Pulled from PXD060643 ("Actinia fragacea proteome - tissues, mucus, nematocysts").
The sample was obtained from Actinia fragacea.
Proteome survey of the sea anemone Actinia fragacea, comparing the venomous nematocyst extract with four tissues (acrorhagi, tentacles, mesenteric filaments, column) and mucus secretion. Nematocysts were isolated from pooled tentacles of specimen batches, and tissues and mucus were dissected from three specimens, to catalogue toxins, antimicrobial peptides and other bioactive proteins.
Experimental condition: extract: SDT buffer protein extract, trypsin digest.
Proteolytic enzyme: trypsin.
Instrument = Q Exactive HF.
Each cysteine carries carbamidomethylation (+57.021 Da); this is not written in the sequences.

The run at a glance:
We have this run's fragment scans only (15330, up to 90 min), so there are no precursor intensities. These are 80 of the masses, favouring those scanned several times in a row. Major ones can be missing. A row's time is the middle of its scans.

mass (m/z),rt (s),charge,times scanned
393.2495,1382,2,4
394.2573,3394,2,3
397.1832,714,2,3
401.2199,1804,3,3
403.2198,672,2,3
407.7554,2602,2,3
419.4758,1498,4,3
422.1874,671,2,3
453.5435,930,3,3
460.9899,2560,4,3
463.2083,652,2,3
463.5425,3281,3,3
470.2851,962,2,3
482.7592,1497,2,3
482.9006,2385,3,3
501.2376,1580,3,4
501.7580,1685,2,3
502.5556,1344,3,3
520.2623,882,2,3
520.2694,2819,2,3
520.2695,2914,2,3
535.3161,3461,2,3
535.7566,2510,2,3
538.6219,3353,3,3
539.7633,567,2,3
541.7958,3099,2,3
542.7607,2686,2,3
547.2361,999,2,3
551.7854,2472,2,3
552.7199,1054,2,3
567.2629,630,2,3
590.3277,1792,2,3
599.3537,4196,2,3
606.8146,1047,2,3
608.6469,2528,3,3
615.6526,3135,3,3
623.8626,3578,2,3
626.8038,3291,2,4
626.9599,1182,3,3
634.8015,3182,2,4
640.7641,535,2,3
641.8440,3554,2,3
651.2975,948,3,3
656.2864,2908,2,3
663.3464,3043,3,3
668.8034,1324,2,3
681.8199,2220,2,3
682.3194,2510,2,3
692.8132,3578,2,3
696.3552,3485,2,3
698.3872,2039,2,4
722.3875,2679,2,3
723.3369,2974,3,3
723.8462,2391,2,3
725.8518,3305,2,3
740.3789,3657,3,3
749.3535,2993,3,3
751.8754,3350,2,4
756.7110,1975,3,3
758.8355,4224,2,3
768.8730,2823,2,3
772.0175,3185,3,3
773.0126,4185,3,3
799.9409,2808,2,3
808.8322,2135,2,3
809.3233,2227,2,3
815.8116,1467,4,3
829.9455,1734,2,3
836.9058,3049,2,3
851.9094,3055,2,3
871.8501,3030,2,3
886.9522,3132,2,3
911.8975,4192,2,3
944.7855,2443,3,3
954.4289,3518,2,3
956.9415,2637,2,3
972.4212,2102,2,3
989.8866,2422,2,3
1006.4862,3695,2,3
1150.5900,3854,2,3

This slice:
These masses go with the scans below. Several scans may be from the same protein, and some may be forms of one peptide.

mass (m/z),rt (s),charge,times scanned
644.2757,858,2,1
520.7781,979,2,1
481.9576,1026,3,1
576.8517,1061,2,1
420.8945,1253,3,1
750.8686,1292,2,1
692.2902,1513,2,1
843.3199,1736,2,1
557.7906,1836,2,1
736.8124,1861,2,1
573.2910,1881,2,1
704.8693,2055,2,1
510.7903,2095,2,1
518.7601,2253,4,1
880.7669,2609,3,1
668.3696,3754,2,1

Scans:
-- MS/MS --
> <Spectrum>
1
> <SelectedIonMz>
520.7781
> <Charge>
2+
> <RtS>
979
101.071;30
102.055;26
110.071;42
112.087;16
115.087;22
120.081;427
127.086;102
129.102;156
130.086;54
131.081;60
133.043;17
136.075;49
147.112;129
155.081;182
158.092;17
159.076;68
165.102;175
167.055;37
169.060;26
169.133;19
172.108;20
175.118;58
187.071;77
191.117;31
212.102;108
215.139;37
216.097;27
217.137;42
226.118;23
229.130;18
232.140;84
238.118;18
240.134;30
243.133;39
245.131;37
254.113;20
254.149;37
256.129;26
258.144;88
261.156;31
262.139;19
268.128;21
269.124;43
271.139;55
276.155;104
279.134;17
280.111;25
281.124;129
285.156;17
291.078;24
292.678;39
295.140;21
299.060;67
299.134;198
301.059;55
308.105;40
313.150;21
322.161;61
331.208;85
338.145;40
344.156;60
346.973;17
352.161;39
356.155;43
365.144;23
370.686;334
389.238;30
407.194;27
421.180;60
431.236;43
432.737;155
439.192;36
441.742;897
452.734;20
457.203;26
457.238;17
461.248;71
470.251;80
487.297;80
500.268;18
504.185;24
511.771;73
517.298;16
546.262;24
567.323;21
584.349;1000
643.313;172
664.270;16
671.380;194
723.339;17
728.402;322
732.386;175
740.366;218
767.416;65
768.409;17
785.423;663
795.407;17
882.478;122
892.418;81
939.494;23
Fragment annotation: 175.118 y1 +R, 232.140 y2 +G, 331.208 y3 +V, 487.297 y5 +GV, 584.349 y6 +P, 292.678 y6^2, 671.380 y7 +S, 728.402 y8 +G, 785.423 y9 +G, 882.478 y10 +P, 441.742 y10^2, 939.494 y11 +G, 470.251 y11^2, 159.076 b2 +TG, 256.129 b3 +P, 313.150 b4 +G, 457.203 b6 +GS, 158.092 y1-NH3, 567.323 y6-NH3, 767.416 y9-H2O, 432.737 y10-H2O^2, 461.248 y11-H2O^2, 238.118 b3-H2O, 295.140 b4-H2O, 352.161 b5-H2O, 439.192 b6-H2O, 131.081 a2, 285.156 a4, 511.771 p-H2O^2, 127.086 int(GP-CO), 155.081 int(GP), 212.102 int(GPG), 254.149 int(PGV), 269.124 int(GPGG), 299.134 int(PGGS), 112.087 imm(R-NH3)
Proposed peptide: TGPGGSPGVVGR
P(correct): 99%

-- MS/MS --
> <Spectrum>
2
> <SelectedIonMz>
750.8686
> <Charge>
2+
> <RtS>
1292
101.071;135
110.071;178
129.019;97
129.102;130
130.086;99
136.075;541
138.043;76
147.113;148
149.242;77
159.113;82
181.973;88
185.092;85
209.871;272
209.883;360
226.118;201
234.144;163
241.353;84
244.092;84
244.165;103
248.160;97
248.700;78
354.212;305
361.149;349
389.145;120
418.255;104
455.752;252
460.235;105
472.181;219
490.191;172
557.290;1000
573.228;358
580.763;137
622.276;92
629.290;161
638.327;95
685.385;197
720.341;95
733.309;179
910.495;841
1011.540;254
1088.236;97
Fragment annotation: 147.113 y1 +K, 234.144 y2 +S, 460.235 y4 +PE, 557.290 y5 +P, 685.385 y6 +K, 910.495 y8 +PQ, 455.752 y8^2, 1011.540 y9 +T, 638.327 y11^2 +YT, 389.145 b4, 490.191 b5 +T, 129.102 y1-H2O, 130.086 y1-NH3, 472.181 b5-H2O, 573.228 b6-H2O, 361.149 a4, 226.118 int(PQ), 354.212 int(PQK), 101.071 imm(Q), 136.075 imm(Y)
Proposed peptide: (-17.03)-QGGYTTPQKPPESK
P(correct): 99%

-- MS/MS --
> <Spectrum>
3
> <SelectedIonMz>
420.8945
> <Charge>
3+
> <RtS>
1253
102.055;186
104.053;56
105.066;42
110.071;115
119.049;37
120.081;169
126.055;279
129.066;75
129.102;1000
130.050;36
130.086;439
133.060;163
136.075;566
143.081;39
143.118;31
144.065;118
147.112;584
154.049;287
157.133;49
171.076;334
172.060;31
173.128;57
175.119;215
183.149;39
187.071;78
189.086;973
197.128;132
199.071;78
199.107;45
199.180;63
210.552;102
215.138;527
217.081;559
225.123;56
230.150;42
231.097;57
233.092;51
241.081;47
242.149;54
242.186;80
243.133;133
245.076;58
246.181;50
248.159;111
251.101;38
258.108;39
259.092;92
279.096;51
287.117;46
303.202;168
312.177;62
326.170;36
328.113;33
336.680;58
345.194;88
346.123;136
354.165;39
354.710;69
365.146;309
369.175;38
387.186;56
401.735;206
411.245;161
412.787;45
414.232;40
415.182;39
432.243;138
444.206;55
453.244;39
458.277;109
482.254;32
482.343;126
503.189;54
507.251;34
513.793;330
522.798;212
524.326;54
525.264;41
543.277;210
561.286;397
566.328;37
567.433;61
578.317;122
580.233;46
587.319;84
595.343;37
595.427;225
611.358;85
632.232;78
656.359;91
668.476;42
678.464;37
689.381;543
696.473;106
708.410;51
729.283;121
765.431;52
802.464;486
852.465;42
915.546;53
Fragment annotation: 147.112 y1 +K, 246.181 y2 +V, 303.202 y3 +G, 432.243 y4 +E, 561.286 y5 +E, 689.381 y6 +K, 345.194 y6^2, 802.464 y7 +L, 401.735 y7^2, 915.546 y8 +I, 458.277 y8^2, 522.798 y9^2 +E, 587.319 y10^2 +E, 217.081 b2 +SE, 346.123 b3 +E, 129.102 y1-H2O, 130.086 y1-NH3, 414.232 y4-H2O, 543.277 y5-H2O, 336.680 y6-NH3^2, 513.793 y9-H2O^2, 578.317 y10-H2O^2, 199.071 b2-H2O, 328.113 b3-H2O, 189.086 a2, 187.071 int(EG), 215.138 int(EI-CO), 225.123 int(EI-H2O), 231.097 int(EE-CO), 241.081 int(EE-H2O), 242.186 int(LK), 243.133 int(EI), 259.092 int(EE), 369.175 int(KEE-H2O), 387.186 int(KEE), 415.182 int(EEGV), 444.206 int(KEEG), 102.055 imm(E)
Proposed peptide: SEEILKEEGVK
P(correct): 99%

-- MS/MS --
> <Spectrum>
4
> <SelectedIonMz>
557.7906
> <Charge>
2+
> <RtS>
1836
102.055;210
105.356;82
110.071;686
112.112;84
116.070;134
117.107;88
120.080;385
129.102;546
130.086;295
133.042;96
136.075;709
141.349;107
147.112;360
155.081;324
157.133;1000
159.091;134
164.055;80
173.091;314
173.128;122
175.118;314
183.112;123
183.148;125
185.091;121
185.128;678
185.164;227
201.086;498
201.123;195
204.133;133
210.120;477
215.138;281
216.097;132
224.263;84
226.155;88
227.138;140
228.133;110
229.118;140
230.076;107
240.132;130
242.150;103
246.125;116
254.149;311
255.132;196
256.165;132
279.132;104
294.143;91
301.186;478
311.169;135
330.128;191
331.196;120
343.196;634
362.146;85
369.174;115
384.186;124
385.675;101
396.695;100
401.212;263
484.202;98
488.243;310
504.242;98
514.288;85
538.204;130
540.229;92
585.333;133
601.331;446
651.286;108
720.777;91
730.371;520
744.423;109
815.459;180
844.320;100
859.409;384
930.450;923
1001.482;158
Fragment annotation: 175.118 y1 +R, 401.212 y3 +PE, 488.243 y4 +S, 601.331 y5 +L, 730.371 y6 +E, 859.409 y7 +E, 930.450 y8 +A, 185.128 b2 +AL, 256.165 b3 +A, 384.186 y3-NH3, 157.133 a2, 330.128 int(AEE), 102.055 imm(E)
Proposed peptide: ALAEELSPER
P(correct): 99%

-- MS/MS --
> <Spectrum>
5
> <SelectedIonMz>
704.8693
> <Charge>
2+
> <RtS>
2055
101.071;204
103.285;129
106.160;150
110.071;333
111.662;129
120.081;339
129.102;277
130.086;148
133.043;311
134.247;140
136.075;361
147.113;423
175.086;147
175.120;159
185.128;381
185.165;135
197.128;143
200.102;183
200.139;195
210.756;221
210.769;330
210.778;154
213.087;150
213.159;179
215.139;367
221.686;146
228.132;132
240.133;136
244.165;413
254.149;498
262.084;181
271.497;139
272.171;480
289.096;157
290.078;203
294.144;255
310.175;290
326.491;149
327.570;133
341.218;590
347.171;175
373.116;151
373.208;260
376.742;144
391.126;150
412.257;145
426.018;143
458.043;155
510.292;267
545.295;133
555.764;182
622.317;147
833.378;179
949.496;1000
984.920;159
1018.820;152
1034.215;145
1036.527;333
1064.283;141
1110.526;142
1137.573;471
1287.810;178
Fragment annotation: 147.113 y1 +K, 310.175 y2 +Y, 510.292 y4 +TV, 949.496 y8, 1036.527 y9 +S, 1137.573 y10 +T, 373.208 b4, 129.102 y1-H2O, 130.086 y1-NH3, 254.149 b3-H2O, 244.165 a3, 136.075 imm(Y)
Proposed peptide: GTITSPNEVTVYK
P(correct): 99%

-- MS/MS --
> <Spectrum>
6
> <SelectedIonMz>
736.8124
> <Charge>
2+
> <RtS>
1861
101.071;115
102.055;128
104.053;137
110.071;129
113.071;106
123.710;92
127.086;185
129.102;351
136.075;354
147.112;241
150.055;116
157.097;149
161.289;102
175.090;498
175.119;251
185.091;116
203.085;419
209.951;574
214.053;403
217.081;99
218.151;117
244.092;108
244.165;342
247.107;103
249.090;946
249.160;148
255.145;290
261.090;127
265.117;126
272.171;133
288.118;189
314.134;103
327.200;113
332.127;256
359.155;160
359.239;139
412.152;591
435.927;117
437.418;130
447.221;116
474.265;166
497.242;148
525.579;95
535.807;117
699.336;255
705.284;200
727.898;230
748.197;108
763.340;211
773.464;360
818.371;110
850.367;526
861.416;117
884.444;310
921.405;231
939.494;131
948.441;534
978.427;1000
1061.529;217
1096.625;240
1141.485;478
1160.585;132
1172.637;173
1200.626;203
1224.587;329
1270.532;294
Fragment annotation: 175.119 y1 +R, 359.239 y3 +IA, 474.265 y4 +D, 763.340 y6 +CE, 850.367 y7 +S, 921.405 y8 +A, 978.427 y9 +G, 1141.485 y10 +Y, 1270.532 y11 +E, 203.085 b2 +AM, 332.127 b3 +E, 175.090 a2, 102.055 imm(E), 104.053 imm(M), 136.075 imm(Y)
Proposed peptide: AMEYGASCEDIAR
P(correct): 99%

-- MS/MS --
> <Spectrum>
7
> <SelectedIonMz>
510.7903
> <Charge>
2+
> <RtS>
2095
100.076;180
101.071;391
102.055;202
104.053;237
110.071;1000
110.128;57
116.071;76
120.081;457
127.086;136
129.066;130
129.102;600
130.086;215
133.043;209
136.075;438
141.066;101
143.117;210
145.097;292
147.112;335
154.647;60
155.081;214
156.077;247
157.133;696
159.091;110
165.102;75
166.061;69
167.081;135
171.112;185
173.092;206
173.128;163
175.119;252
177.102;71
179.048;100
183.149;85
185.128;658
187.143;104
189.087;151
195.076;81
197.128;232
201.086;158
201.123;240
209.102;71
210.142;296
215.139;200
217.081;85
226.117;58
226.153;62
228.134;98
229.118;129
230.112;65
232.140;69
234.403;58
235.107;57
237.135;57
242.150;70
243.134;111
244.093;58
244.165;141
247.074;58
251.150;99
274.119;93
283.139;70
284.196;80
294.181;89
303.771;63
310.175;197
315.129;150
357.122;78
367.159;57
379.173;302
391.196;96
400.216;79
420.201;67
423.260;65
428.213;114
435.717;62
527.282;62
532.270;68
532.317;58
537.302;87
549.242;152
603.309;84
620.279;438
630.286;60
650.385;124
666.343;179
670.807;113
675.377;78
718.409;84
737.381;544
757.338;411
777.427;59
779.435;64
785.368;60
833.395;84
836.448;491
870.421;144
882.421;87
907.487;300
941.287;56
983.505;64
Fragment annotation: 147.112 y1 +K, 310.175 y2 +Y, 423.260 y3 +L, 537.302 y4 +N, 666.343 y5 +E, 737.381 y6 +A, 836.448 y7 +V, 907.487 y8 +A, 185.128 b2 +LA, 284.196 b3 +V, 129.102 y1-H2O, 130.086 y1-NH3, 157.133 a2, 242.150 int(AVA), 315.129 int(AEN), 391.196 int(NLY), 428.213 int(AENL), 102.055 imm(E), 136.075 imm(Y)
Proposed peptide: LAVAENLYK
P(correct): 99%

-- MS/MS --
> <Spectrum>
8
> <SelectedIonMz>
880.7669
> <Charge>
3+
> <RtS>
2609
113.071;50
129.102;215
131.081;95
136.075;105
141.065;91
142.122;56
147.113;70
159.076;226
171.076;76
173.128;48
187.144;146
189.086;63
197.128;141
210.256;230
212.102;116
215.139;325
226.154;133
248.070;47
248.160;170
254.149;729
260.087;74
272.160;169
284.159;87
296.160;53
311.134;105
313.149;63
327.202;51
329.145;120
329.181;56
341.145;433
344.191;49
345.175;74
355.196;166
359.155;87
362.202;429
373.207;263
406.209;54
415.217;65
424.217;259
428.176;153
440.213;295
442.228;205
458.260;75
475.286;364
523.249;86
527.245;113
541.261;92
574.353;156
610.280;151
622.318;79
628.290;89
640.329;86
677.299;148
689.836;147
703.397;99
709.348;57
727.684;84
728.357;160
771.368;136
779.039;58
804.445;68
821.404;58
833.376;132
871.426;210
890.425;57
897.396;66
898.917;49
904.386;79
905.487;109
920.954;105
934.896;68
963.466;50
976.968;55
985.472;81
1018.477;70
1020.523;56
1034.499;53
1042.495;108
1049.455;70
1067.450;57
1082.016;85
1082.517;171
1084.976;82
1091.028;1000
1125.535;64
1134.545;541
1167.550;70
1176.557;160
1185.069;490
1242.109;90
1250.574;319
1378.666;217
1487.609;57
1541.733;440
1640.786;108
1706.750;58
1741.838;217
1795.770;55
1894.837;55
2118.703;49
Compared with scan 5, the neutral mass is about 1231.55 Da heavier. Shared peaks include that scan's b4 and y1. Shifted by that mass: that scan's y2 to 1541.733 (y13 here), y4 to 1741.838 (y15 here).
Fragment annotation: 147.113 y1 +K, 248.160 y2 +T, 362.202 y3 +N, 475.286 y4 +I, 574.353 y5 +V, 703.397 y6 +E, 804.445 y7 +T, 905.487 y8 +T, 1020.523 y9 +D, 1250.574 y11 +DD, 1378.666 y12 +K, 689.836 y12^2, 1541.733 y13 +Y, 771.368 y13^2, 1640.786 y14 +V, 1741.838 y15 +T, 871.426 y15^2, 920.954 y16^2 +V, 985.472 y17^2 +E, 1042.495 y18^2 +N, 1091.028 y19^2 +P, 1134.545 y20^2 +S, 1185.069 y21^2 +T, 159.076 b2 +GT, 272.160 b3 +I, 373.207 b4 +T, 129.102 y1-H2O, 344.191 y3-H2O, 345.175 y3-NH3, 458.260 y4-NH3, 976.968 y17-NH3^2, 1082.016 y19-H2O^2, 1125.535 y20-H2O^2, 1176.557 y21-NH3^2, 141.065 b2-H2O, 254.149 b3-H2O, 355.196 b4-H2O, 442.228 b5-H2O, 131.081 a2, 171.076 int(TS-H2O), 187.144 int(TI-CO), 189.086 int(TS), 197.128 int(TI-H2O), 212.102 int(PN), 215.139 int(TI), 327.202 int(VIN), 329.181 int(INT), 341.145 int(PNE), 359.155 int(KDD), 428.176 int(SPNE), 440.213 int(PNEV), 541.261 int(PNEVT), 640.329 int(PNEVTV), 136.075 imm(Y), 1082.517 y19-H2O^2 isotope
Proposed peptide: GTITSPNEVTVYKDDDTTEVINTK
P(correct): 99%

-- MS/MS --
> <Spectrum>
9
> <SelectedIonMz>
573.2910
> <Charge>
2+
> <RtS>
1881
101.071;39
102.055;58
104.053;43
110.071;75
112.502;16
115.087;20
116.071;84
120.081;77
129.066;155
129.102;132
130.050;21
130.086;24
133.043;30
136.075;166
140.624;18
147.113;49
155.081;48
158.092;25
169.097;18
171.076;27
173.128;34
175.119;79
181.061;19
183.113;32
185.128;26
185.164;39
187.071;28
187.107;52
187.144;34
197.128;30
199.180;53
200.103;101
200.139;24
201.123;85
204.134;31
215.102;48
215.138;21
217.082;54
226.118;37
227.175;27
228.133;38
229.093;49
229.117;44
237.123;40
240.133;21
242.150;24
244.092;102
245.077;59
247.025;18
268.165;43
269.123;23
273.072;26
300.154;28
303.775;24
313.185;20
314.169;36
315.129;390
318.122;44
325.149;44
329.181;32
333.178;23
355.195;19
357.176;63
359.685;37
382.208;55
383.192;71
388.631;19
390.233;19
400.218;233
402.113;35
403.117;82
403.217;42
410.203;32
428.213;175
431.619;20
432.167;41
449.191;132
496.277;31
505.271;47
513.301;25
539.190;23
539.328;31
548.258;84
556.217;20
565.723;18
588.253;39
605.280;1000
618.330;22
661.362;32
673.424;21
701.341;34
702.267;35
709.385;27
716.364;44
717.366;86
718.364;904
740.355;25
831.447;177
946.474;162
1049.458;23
Fragment annotation: 175.119 y1 +R, 449.191 y3 +NC, 548.258 y4 +V, 605.280 y5 +G, 718.364 y6 +I, 359.685 y6^2, 831.447 y7 +I, 946.474 y8 +D, 129.066 b2 +AG, 200.103 b3 +A, 315.129 b4 +D, 428.213 b5 +I, 158.092 y1-NH3, 318.122 y2-NH3, 432.167 y3-NH3, 588.253 y5-NH3, 701.341 y6-NH3, 410.203 b5-H2O, 101.071 a2, 400.218 a5, 187.071 int(AD), 199.180 int(II-CO), 201.123 int(DI-CO), 227.175 int(II), 229.117 int(DI), 244.092 int(GAD), 300.154 int(ADI), 357.176 int(GADI), 133.043 imm(C(cam))
Proposed peptide: AGADIIGVNCR
P(correct): 99%

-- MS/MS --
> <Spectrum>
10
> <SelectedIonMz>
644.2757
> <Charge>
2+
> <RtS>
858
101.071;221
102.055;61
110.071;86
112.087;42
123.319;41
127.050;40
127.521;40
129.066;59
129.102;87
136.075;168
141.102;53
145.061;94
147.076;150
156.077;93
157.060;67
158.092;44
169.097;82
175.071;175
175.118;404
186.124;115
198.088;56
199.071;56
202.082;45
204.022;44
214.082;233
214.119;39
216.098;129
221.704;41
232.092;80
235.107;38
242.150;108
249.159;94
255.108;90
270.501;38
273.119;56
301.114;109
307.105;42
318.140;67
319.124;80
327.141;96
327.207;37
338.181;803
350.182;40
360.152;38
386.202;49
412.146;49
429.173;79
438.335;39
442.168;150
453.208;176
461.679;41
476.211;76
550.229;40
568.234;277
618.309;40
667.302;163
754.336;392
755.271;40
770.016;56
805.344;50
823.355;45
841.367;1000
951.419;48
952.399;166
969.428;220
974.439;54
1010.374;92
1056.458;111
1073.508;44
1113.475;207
Fragment annotation: 175.118 y1 +R, 338.181 y2 +Y, 453.208 y3 +D, 568.234 y4 +D, 667.302 y5 +V, 754.336 y6 +S, 841.367 y7 +S, 969.428 y8 +Q, 1056.458 y9 +S, 1113.475 y10 +G, 175.071 b2 +SS, 232.092 b3 +G, 319.124 b4 +S, 158.092 y1-NH3, 550.229 y4-H2O, 823.355 y7-H2O, 951.419 y8-H2O, 952.399 y8-NH3, 476.211 y8-H2O^2, 157.060 b2-H2O, 214.082 b3-H2O, 301.114 b4-H2O, 429.173 b5-H2O, 147.076 a2, 127.050 int(SG-H2O), 145.061 int(SG), 198.088 int(SQ-H2O), 216.098 int(SQ), 255.108 int(GSQ-H2O), 273.119 int(GSQ), 360.152 int(SGSQ), 101.071 imm(Q), 112.087 imm(R-NH3), 136.075 imm(Y)
Proposed peptide: SSGSQSSVDDYR
P(correct): 99%

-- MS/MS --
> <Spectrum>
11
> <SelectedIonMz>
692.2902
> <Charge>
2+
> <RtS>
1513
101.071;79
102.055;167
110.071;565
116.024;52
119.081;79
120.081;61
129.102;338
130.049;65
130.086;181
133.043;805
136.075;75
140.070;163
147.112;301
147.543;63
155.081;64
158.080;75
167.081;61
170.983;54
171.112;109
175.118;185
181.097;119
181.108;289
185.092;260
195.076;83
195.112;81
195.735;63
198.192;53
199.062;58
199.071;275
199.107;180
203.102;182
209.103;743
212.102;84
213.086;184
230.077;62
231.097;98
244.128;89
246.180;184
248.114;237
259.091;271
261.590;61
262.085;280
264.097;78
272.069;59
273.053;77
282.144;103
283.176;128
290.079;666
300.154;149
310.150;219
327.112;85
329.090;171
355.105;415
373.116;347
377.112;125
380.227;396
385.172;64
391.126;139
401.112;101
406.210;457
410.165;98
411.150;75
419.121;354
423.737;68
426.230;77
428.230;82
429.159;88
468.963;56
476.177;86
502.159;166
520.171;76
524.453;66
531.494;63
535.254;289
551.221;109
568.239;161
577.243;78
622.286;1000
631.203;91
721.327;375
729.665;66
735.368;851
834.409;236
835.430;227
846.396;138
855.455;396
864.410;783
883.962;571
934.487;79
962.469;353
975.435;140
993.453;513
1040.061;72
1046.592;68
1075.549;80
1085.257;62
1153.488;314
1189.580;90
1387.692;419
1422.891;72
Fragment annotation: 147.112 y1 +K, 246.180 y2 +V, 406.210 y3 +C, 535.254 y4 +E, 622.286 y5 +S, 735.368 y6 +L, 864.410 y7 +E, 993.453 y8 +E, 1153.488 y9 +C, 577.243 y9^2, 231.097 b2 +ET, 391.126 b3 +C, 520.171 b4 +E, 129.102 y1-H2O, 130.086 y1-NH3, 846.396 y7-H2O, 975.435 y8-H2O, 568.239 y9-H2O^2, 213.086 b2-H2O, 373.116 b3-H2O, 502.159 b4-H2O, 631.203 b5-H2O, 102.055 a1, 203.102 a2, 377.112 int(SEC), 401.112 int(CEE-H2O), 419.121 int(CEE), 476.177 int(SECV), 133.043 imm(C(cam))
Proposed peptide: ETCEELSECVK
P(correct): 99%

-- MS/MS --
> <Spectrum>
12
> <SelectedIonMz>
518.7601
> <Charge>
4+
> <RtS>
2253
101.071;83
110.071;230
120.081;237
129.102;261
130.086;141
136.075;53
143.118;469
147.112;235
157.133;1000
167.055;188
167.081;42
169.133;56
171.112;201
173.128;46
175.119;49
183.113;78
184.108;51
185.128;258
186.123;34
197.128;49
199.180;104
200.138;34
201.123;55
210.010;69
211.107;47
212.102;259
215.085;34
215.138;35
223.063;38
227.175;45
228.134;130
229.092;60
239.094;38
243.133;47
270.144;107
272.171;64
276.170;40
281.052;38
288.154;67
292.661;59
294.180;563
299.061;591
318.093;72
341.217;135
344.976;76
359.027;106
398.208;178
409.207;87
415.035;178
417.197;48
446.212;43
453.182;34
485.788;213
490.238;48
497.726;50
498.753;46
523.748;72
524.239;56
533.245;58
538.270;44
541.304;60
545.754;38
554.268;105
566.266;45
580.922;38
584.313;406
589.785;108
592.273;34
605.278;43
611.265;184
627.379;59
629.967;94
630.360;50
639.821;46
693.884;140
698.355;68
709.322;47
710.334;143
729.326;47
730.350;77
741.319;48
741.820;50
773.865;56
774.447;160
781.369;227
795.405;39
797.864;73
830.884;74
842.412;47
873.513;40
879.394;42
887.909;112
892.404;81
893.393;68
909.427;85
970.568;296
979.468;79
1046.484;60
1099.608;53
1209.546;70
Fragment annotation: 147.112 y1 +K, 294.180 y2 +F, 409.207 y3 +D, 524.239 y4 +D, 611.265 y5 +S, 710.334 y6 +V, 781.369 y7 +A, 909.427 y8 +Q, 1046.484 y9 +H, 523.748 y9^2, 1209.546 y10 +Y, 605.278 y10^2, 730.350 y12^2 +HL, 773.865 y13^2 +S, 830.884 y14^2 +N, 887.909 y15^2 +N, 592.273 y15^3, 629.967 y16^3 +L, 185.128 b2 +AL, 129.102 y1-H2O, 130.086 y1-NH3, 276.170 y2-H2O, 892.404 y8-NH3, 446.212 y8-H2O^2, 879.394 y15-NH3^2, 157.133 a2, 318.093 int(SDD), 341.217 int(LLN), 453.182 int(NNSH), 101.071 imm(Q), 110.071 imm(H), 120.081 imm(F), 136.075 imm(Y)
Proposed peptide: ALLNNSHLYHQAVSDDFK
P(correct): 99%

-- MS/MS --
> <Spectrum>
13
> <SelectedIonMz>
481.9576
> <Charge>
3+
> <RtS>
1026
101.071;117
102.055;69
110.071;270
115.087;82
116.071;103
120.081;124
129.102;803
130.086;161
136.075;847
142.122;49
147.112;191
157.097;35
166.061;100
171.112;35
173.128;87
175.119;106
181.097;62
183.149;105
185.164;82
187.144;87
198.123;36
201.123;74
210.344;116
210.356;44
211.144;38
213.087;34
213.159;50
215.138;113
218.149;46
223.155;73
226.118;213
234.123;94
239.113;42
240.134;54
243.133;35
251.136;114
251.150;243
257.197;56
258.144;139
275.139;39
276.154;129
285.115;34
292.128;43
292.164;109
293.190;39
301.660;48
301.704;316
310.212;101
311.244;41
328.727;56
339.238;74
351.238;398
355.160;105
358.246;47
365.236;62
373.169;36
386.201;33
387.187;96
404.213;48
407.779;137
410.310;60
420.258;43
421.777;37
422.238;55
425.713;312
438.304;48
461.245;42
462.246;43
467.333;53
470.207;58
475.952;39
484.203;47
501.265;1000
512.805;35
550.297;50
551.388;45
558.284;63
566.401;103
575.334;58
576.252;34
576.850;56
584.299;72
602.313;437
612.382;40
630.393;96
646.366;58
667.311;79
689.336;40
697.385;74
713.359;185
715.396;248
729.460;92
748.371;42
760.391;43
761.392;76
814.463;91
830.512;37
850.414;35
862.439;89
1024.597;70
Fragment annotation: 147.112 y1 +K, 276.154 y2 +E, 404.213 y3 +Q, 501.265 y4 +P, 251.136 y4^2, 602.313 y5 +T, 301.660 y5^2, 715.396 y6 +L, 814.463 y7 +V, 1024.597 y9 +PI, 512.805 y9^2, 576.850 y10^2 +K, 292.164 b2 +YK, 420.258 b3 +K, 630.393 b5 +PI, 729.460 b6 +V, 365.236 b6^2, 421.777 b7^2 +L, 129.102 y1-H2O, 130.086 y1-NH3, 258.144 y2-H2O, 386.201 y3-H2O, 387.187 y3-NH3, 584.299 y5-H2O, 697.385 y6-H2O, 275.139 b2-NH3, 612.382 b5-H2O, 475.952 p-H2O^3, 310.212 int(PIV), 339.238 int(KPI), 355.160 int(PQE), 438.304 int(KPIV), 467.333 int(KKPI), 101.071 imm(Q), 102.055 imm(E), 136.075 imm(Y)
Proposed peptide: YKKPIVLTPQEK
P(correct): 99%

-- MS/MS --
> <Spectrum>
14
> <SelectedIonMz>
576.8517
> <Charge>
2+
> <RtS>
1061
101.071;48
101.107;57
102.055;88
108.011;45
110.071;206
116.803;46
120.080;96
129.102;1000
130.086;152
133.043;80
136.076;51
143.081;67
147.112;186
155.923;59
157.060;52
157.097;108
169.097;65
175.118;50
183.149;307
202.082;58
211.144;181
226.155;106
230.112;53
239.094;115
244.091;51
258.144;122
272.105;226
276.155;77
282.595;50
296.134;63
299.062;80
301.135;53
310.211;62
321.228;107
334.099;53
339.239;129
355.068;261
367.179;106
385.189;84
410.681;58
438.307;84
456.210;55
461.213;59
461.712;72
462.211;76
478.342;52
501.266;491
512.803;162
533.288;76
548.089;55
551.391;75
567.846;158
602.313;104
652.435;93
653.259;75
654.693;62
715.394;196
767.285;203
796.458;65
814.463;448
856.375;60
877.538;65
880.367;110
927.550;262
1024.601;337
Relative to scan 13, the neutral mass is about 291.16 Da lighter. Recurring here: scan 13's y1, y2, y4, y5, y6, y7, y9 and y9^2. Shifted by that mass: scan 13's b5 to 339.239 (b3 here), b6 to 438.307 (b4 here).
Fragment annotation: 147.112 y1 +K, 276.155 y2 +E, 501.266 y4 +PQ, 602.313 y5 +T, 715.394 y6 +L, 814.463 y7 +V, 927.550 y8 +I, 1024.601 y9 +P, 512.803 y9^2, 226.155 b2 +KP, 339.239 b3 +I, 438.307 b4 +V, 551.391 b5 +L, 652.435 b6 +T, 129.102 y1-H2O, 130.086 y1-NH3, 258.144 y2-H2O, 796.458 y7-H2O, 321.228 b3-H2O, 101.107 a1, 567.846 p-H2O^2, 183.149 int(PI-CO), 211.144 int(PI), 310.211 int(PIV), 456.210 int(TPQE), 101.071 imm(Q), 102.055 imm(E)
Proposed peptide: KPIVLTPQEK
P(correct): 99%

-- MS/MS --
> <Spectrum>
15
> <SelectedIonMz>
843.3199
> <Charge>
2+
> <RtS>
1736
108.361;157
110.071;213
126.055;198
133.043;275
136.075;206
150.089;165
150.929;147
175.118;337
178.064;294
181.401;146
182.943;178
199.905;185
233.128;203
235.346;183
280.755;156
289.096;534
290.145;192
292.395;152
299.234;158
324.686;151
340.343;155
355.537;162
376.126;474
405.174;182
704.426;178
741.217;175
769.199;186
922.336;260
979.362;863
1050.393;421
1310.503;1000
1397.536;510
Fragment annotation: 175.118 y1 +R, 290.145 y2 +D, 405.174 y3 +D, 922.336 y7, 979.362 y8 +G, 1050.393 y9 +A, 1310.503 y11 +PY, 1397.536 y12 +S, 289.096 b2 +CQ, 376.126 b3 +S, 133.043 a1, 136.075 imm(Y)
Proposed peptide: CQSPYAGPMCEDDR
P(correct): 99%

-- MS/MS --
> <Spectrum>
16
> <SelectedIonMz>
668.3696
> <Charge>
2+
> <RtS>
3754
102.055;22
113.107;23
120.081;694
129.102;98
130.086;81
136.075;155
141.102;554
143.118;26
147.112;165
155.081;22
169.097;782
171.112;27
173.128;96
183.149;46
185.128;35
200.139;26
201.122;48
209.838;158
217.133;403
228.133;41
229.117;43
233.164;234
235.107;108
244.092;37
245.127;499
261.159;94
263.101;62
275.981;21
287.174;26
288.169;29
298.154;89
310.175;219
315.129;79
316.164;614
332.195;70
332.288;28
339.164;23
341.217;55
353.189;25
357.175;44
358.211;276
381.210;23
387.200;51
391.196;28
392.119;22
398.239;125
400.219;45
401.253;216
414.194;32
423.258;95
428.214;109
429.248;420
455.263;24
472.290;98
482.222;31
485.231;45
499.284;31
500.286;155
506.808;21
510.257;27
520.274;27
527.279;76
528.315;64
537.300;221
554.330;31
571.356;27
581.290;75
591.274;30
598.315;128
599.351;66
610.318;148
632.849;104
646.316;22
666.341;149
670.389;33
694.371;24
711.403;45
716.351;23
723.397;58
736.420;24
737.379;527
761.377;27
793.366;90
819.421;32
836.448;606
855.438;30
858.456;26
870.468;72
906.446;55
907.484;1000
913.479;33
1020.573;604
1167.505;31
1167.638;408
Compared with scan 7, this peptide measures about 315.16 Da heavier. Recurring here: scan 7's y1, y2, y3, y4, y5, y6, y7 and y8. Shifted by that mass: that scan's b2 to 500.286 (b5 here), b3 to 599.351 (b6 here).
Fragment annotation: 147.112 y1 +K, 310.175 y2 +Y, 423.258 y3 +L, 537.300 y4 +N, 666.341 y5 +E, 737.379 y6 +A, 836.448 y7 +V, 907.484 y8 +A, 1020.573 y9 +L, 1167.638 y10 +F, 632.849 y11^2 +P, 169.097 b2 +AP, 316.164 b3 +F, 429.248 b4 +L, 500.286 b5 +A, 599.351 b6 +V, 670.389 b7 +A, 913.479 b9 +EN, 129.102 y1-H2O, 130.086 y1-NH3, 520.274 y4-NH3, 819.421 y7-NH3, 298.154 b3-H2O, 141.102 a2, 288.169 a3, 401.253 a4, 472.290 a5, 571.356 a6, 143.118 int(AV-CO), 171.112 int(AV), 185.128 int(LA), 200.139 int(NL-CO), 217.133 int(PF-CO), 228.133 int(NL), 233.164 int(FL-CO), 244.092 int(EN), 245.127 int(PF), 261.159 int(FL), 315.129 int(AEN), 332.195 int(FLA), 339.164 int(ENL-H2O), 357.175 int(ENL), 358.211 int(PFL), 391.196 int(NLY), 414.194 int(VAEN), 428.214 int(AENL), 528.315 int(PFLAV), 102.055 imm(E), 120.081 imm(F), 136.075 imm(Y)
Proposed peptide: APFLAVAENLYK
P(correct): 99%

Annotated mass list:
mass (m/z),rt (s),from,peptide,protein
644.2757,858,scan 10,SSGSQSSVDDYR,Uncharacterized protein LOC116290008 (A0A6P8H8T6)
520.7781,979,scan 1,TGPGGSPGVVGR,Fibropellin-1-like (A0A6P8I8G8)
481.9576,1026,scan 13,YKKPIVLTPQEK,Uncharacterized protein LOC116290008 (A0A6P8H8T6)
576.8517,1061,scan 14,KPIVLTPQEK,Uncharacterized protein LOC116290008 (A0A6P8H8T6)
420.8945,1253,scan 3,SEEILKEEGVK,Dihydrolipoyl dehydrogenase (A0A6P8H1U8)
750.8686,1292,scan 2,(-17.03)-QGGYTTPQKPPESK,Uncharacterized protein LOC116290008 (A0A6P8H8T6)
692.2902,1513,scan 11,ETCEELSECVK,"Cytochrome b-c1 complex subunit 6, mitochondrial-like (A0A6P8HS37)"
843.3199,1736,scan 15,CQSPYAGPMCEDDR,Fibropellin-1-like (A0A6P8I8G8)
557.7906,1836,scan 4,ALAEELSPER,Betaine--homocysteine S-methyltransferase 1-like (A0A6P8HTN5)
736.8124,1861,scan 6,AMEYGASCEDIAR,Dihydrolipoyl dehydrogenase (A0A6P8H1U8)
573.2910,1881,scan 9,AGADIIGVNCR,Betaine--homocysteine S-methyltransferase 1-like (A0A6P8HTN5)
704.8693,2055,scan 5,GTITSPNEVTVYK,Dihydrolipoyl dehydrogenase (A0A6P8H1U8)
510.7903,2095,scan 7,LAVAENLYK,Uncharacterized protein LOC116291996 (A0A6P8HGW9)
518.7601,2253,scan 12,ALLNNSHLYHQAVSDDFK,Dihydrolipoyl dehydrogenase (A0A6P8H1U8)
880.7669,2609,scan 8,GTITSPNEVTVYKDDDTTEVINTK,Dihydrolipoyl dehydrogenase (A0A6P8H1U8)
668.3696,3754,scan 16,APFLAVAENLYK,Uncharacterized protein LOC116291996 (A0A6P8HGW9)

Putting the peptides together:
- Scans 1 and 15: 2 peptides of Fibropellin-1-like (LOC116299776, A0A6P8I8G8, Actinia tenebrosa). These scans cover residues 367-380 and 554-565 of its 794 residues.
- Scans 2, 10, 13 and 14: 4 peptides of Uncharacterized protein LOC116290008 (LOC116290008, A0A6P8H8T6, Actinia tenebrosa). These scans cover residues 90-101, 608-621 and 690-701 of its 1753 residues.
- Scans 3, 5, 6, 8 and 12: 5 peptides of Dihydrolipoyl dehydrogenase (LOC116287806, A0A6P8H1U8, Actinia tenebrosa). These scans cover residues 92-109, 156-179, 407-417 and 472-484 of its 511 residues.
- Scans 4 and 9: 2 peptides of Betaine--homocysteine S-methyltransferase 1-like (LOC116295943, A0A6P8HTN5, Actinia tenebrosa). These scans cover residues 212-222 and 313-322 of its 380 residues.
- Scans 7 and 16: 2 peptides of Uncharacterized protein LOC116291996 (LOC116291996, A0A6P8HGW9, Actinia tenebrosa). These scans cover residues 167-178 of its 382 residues.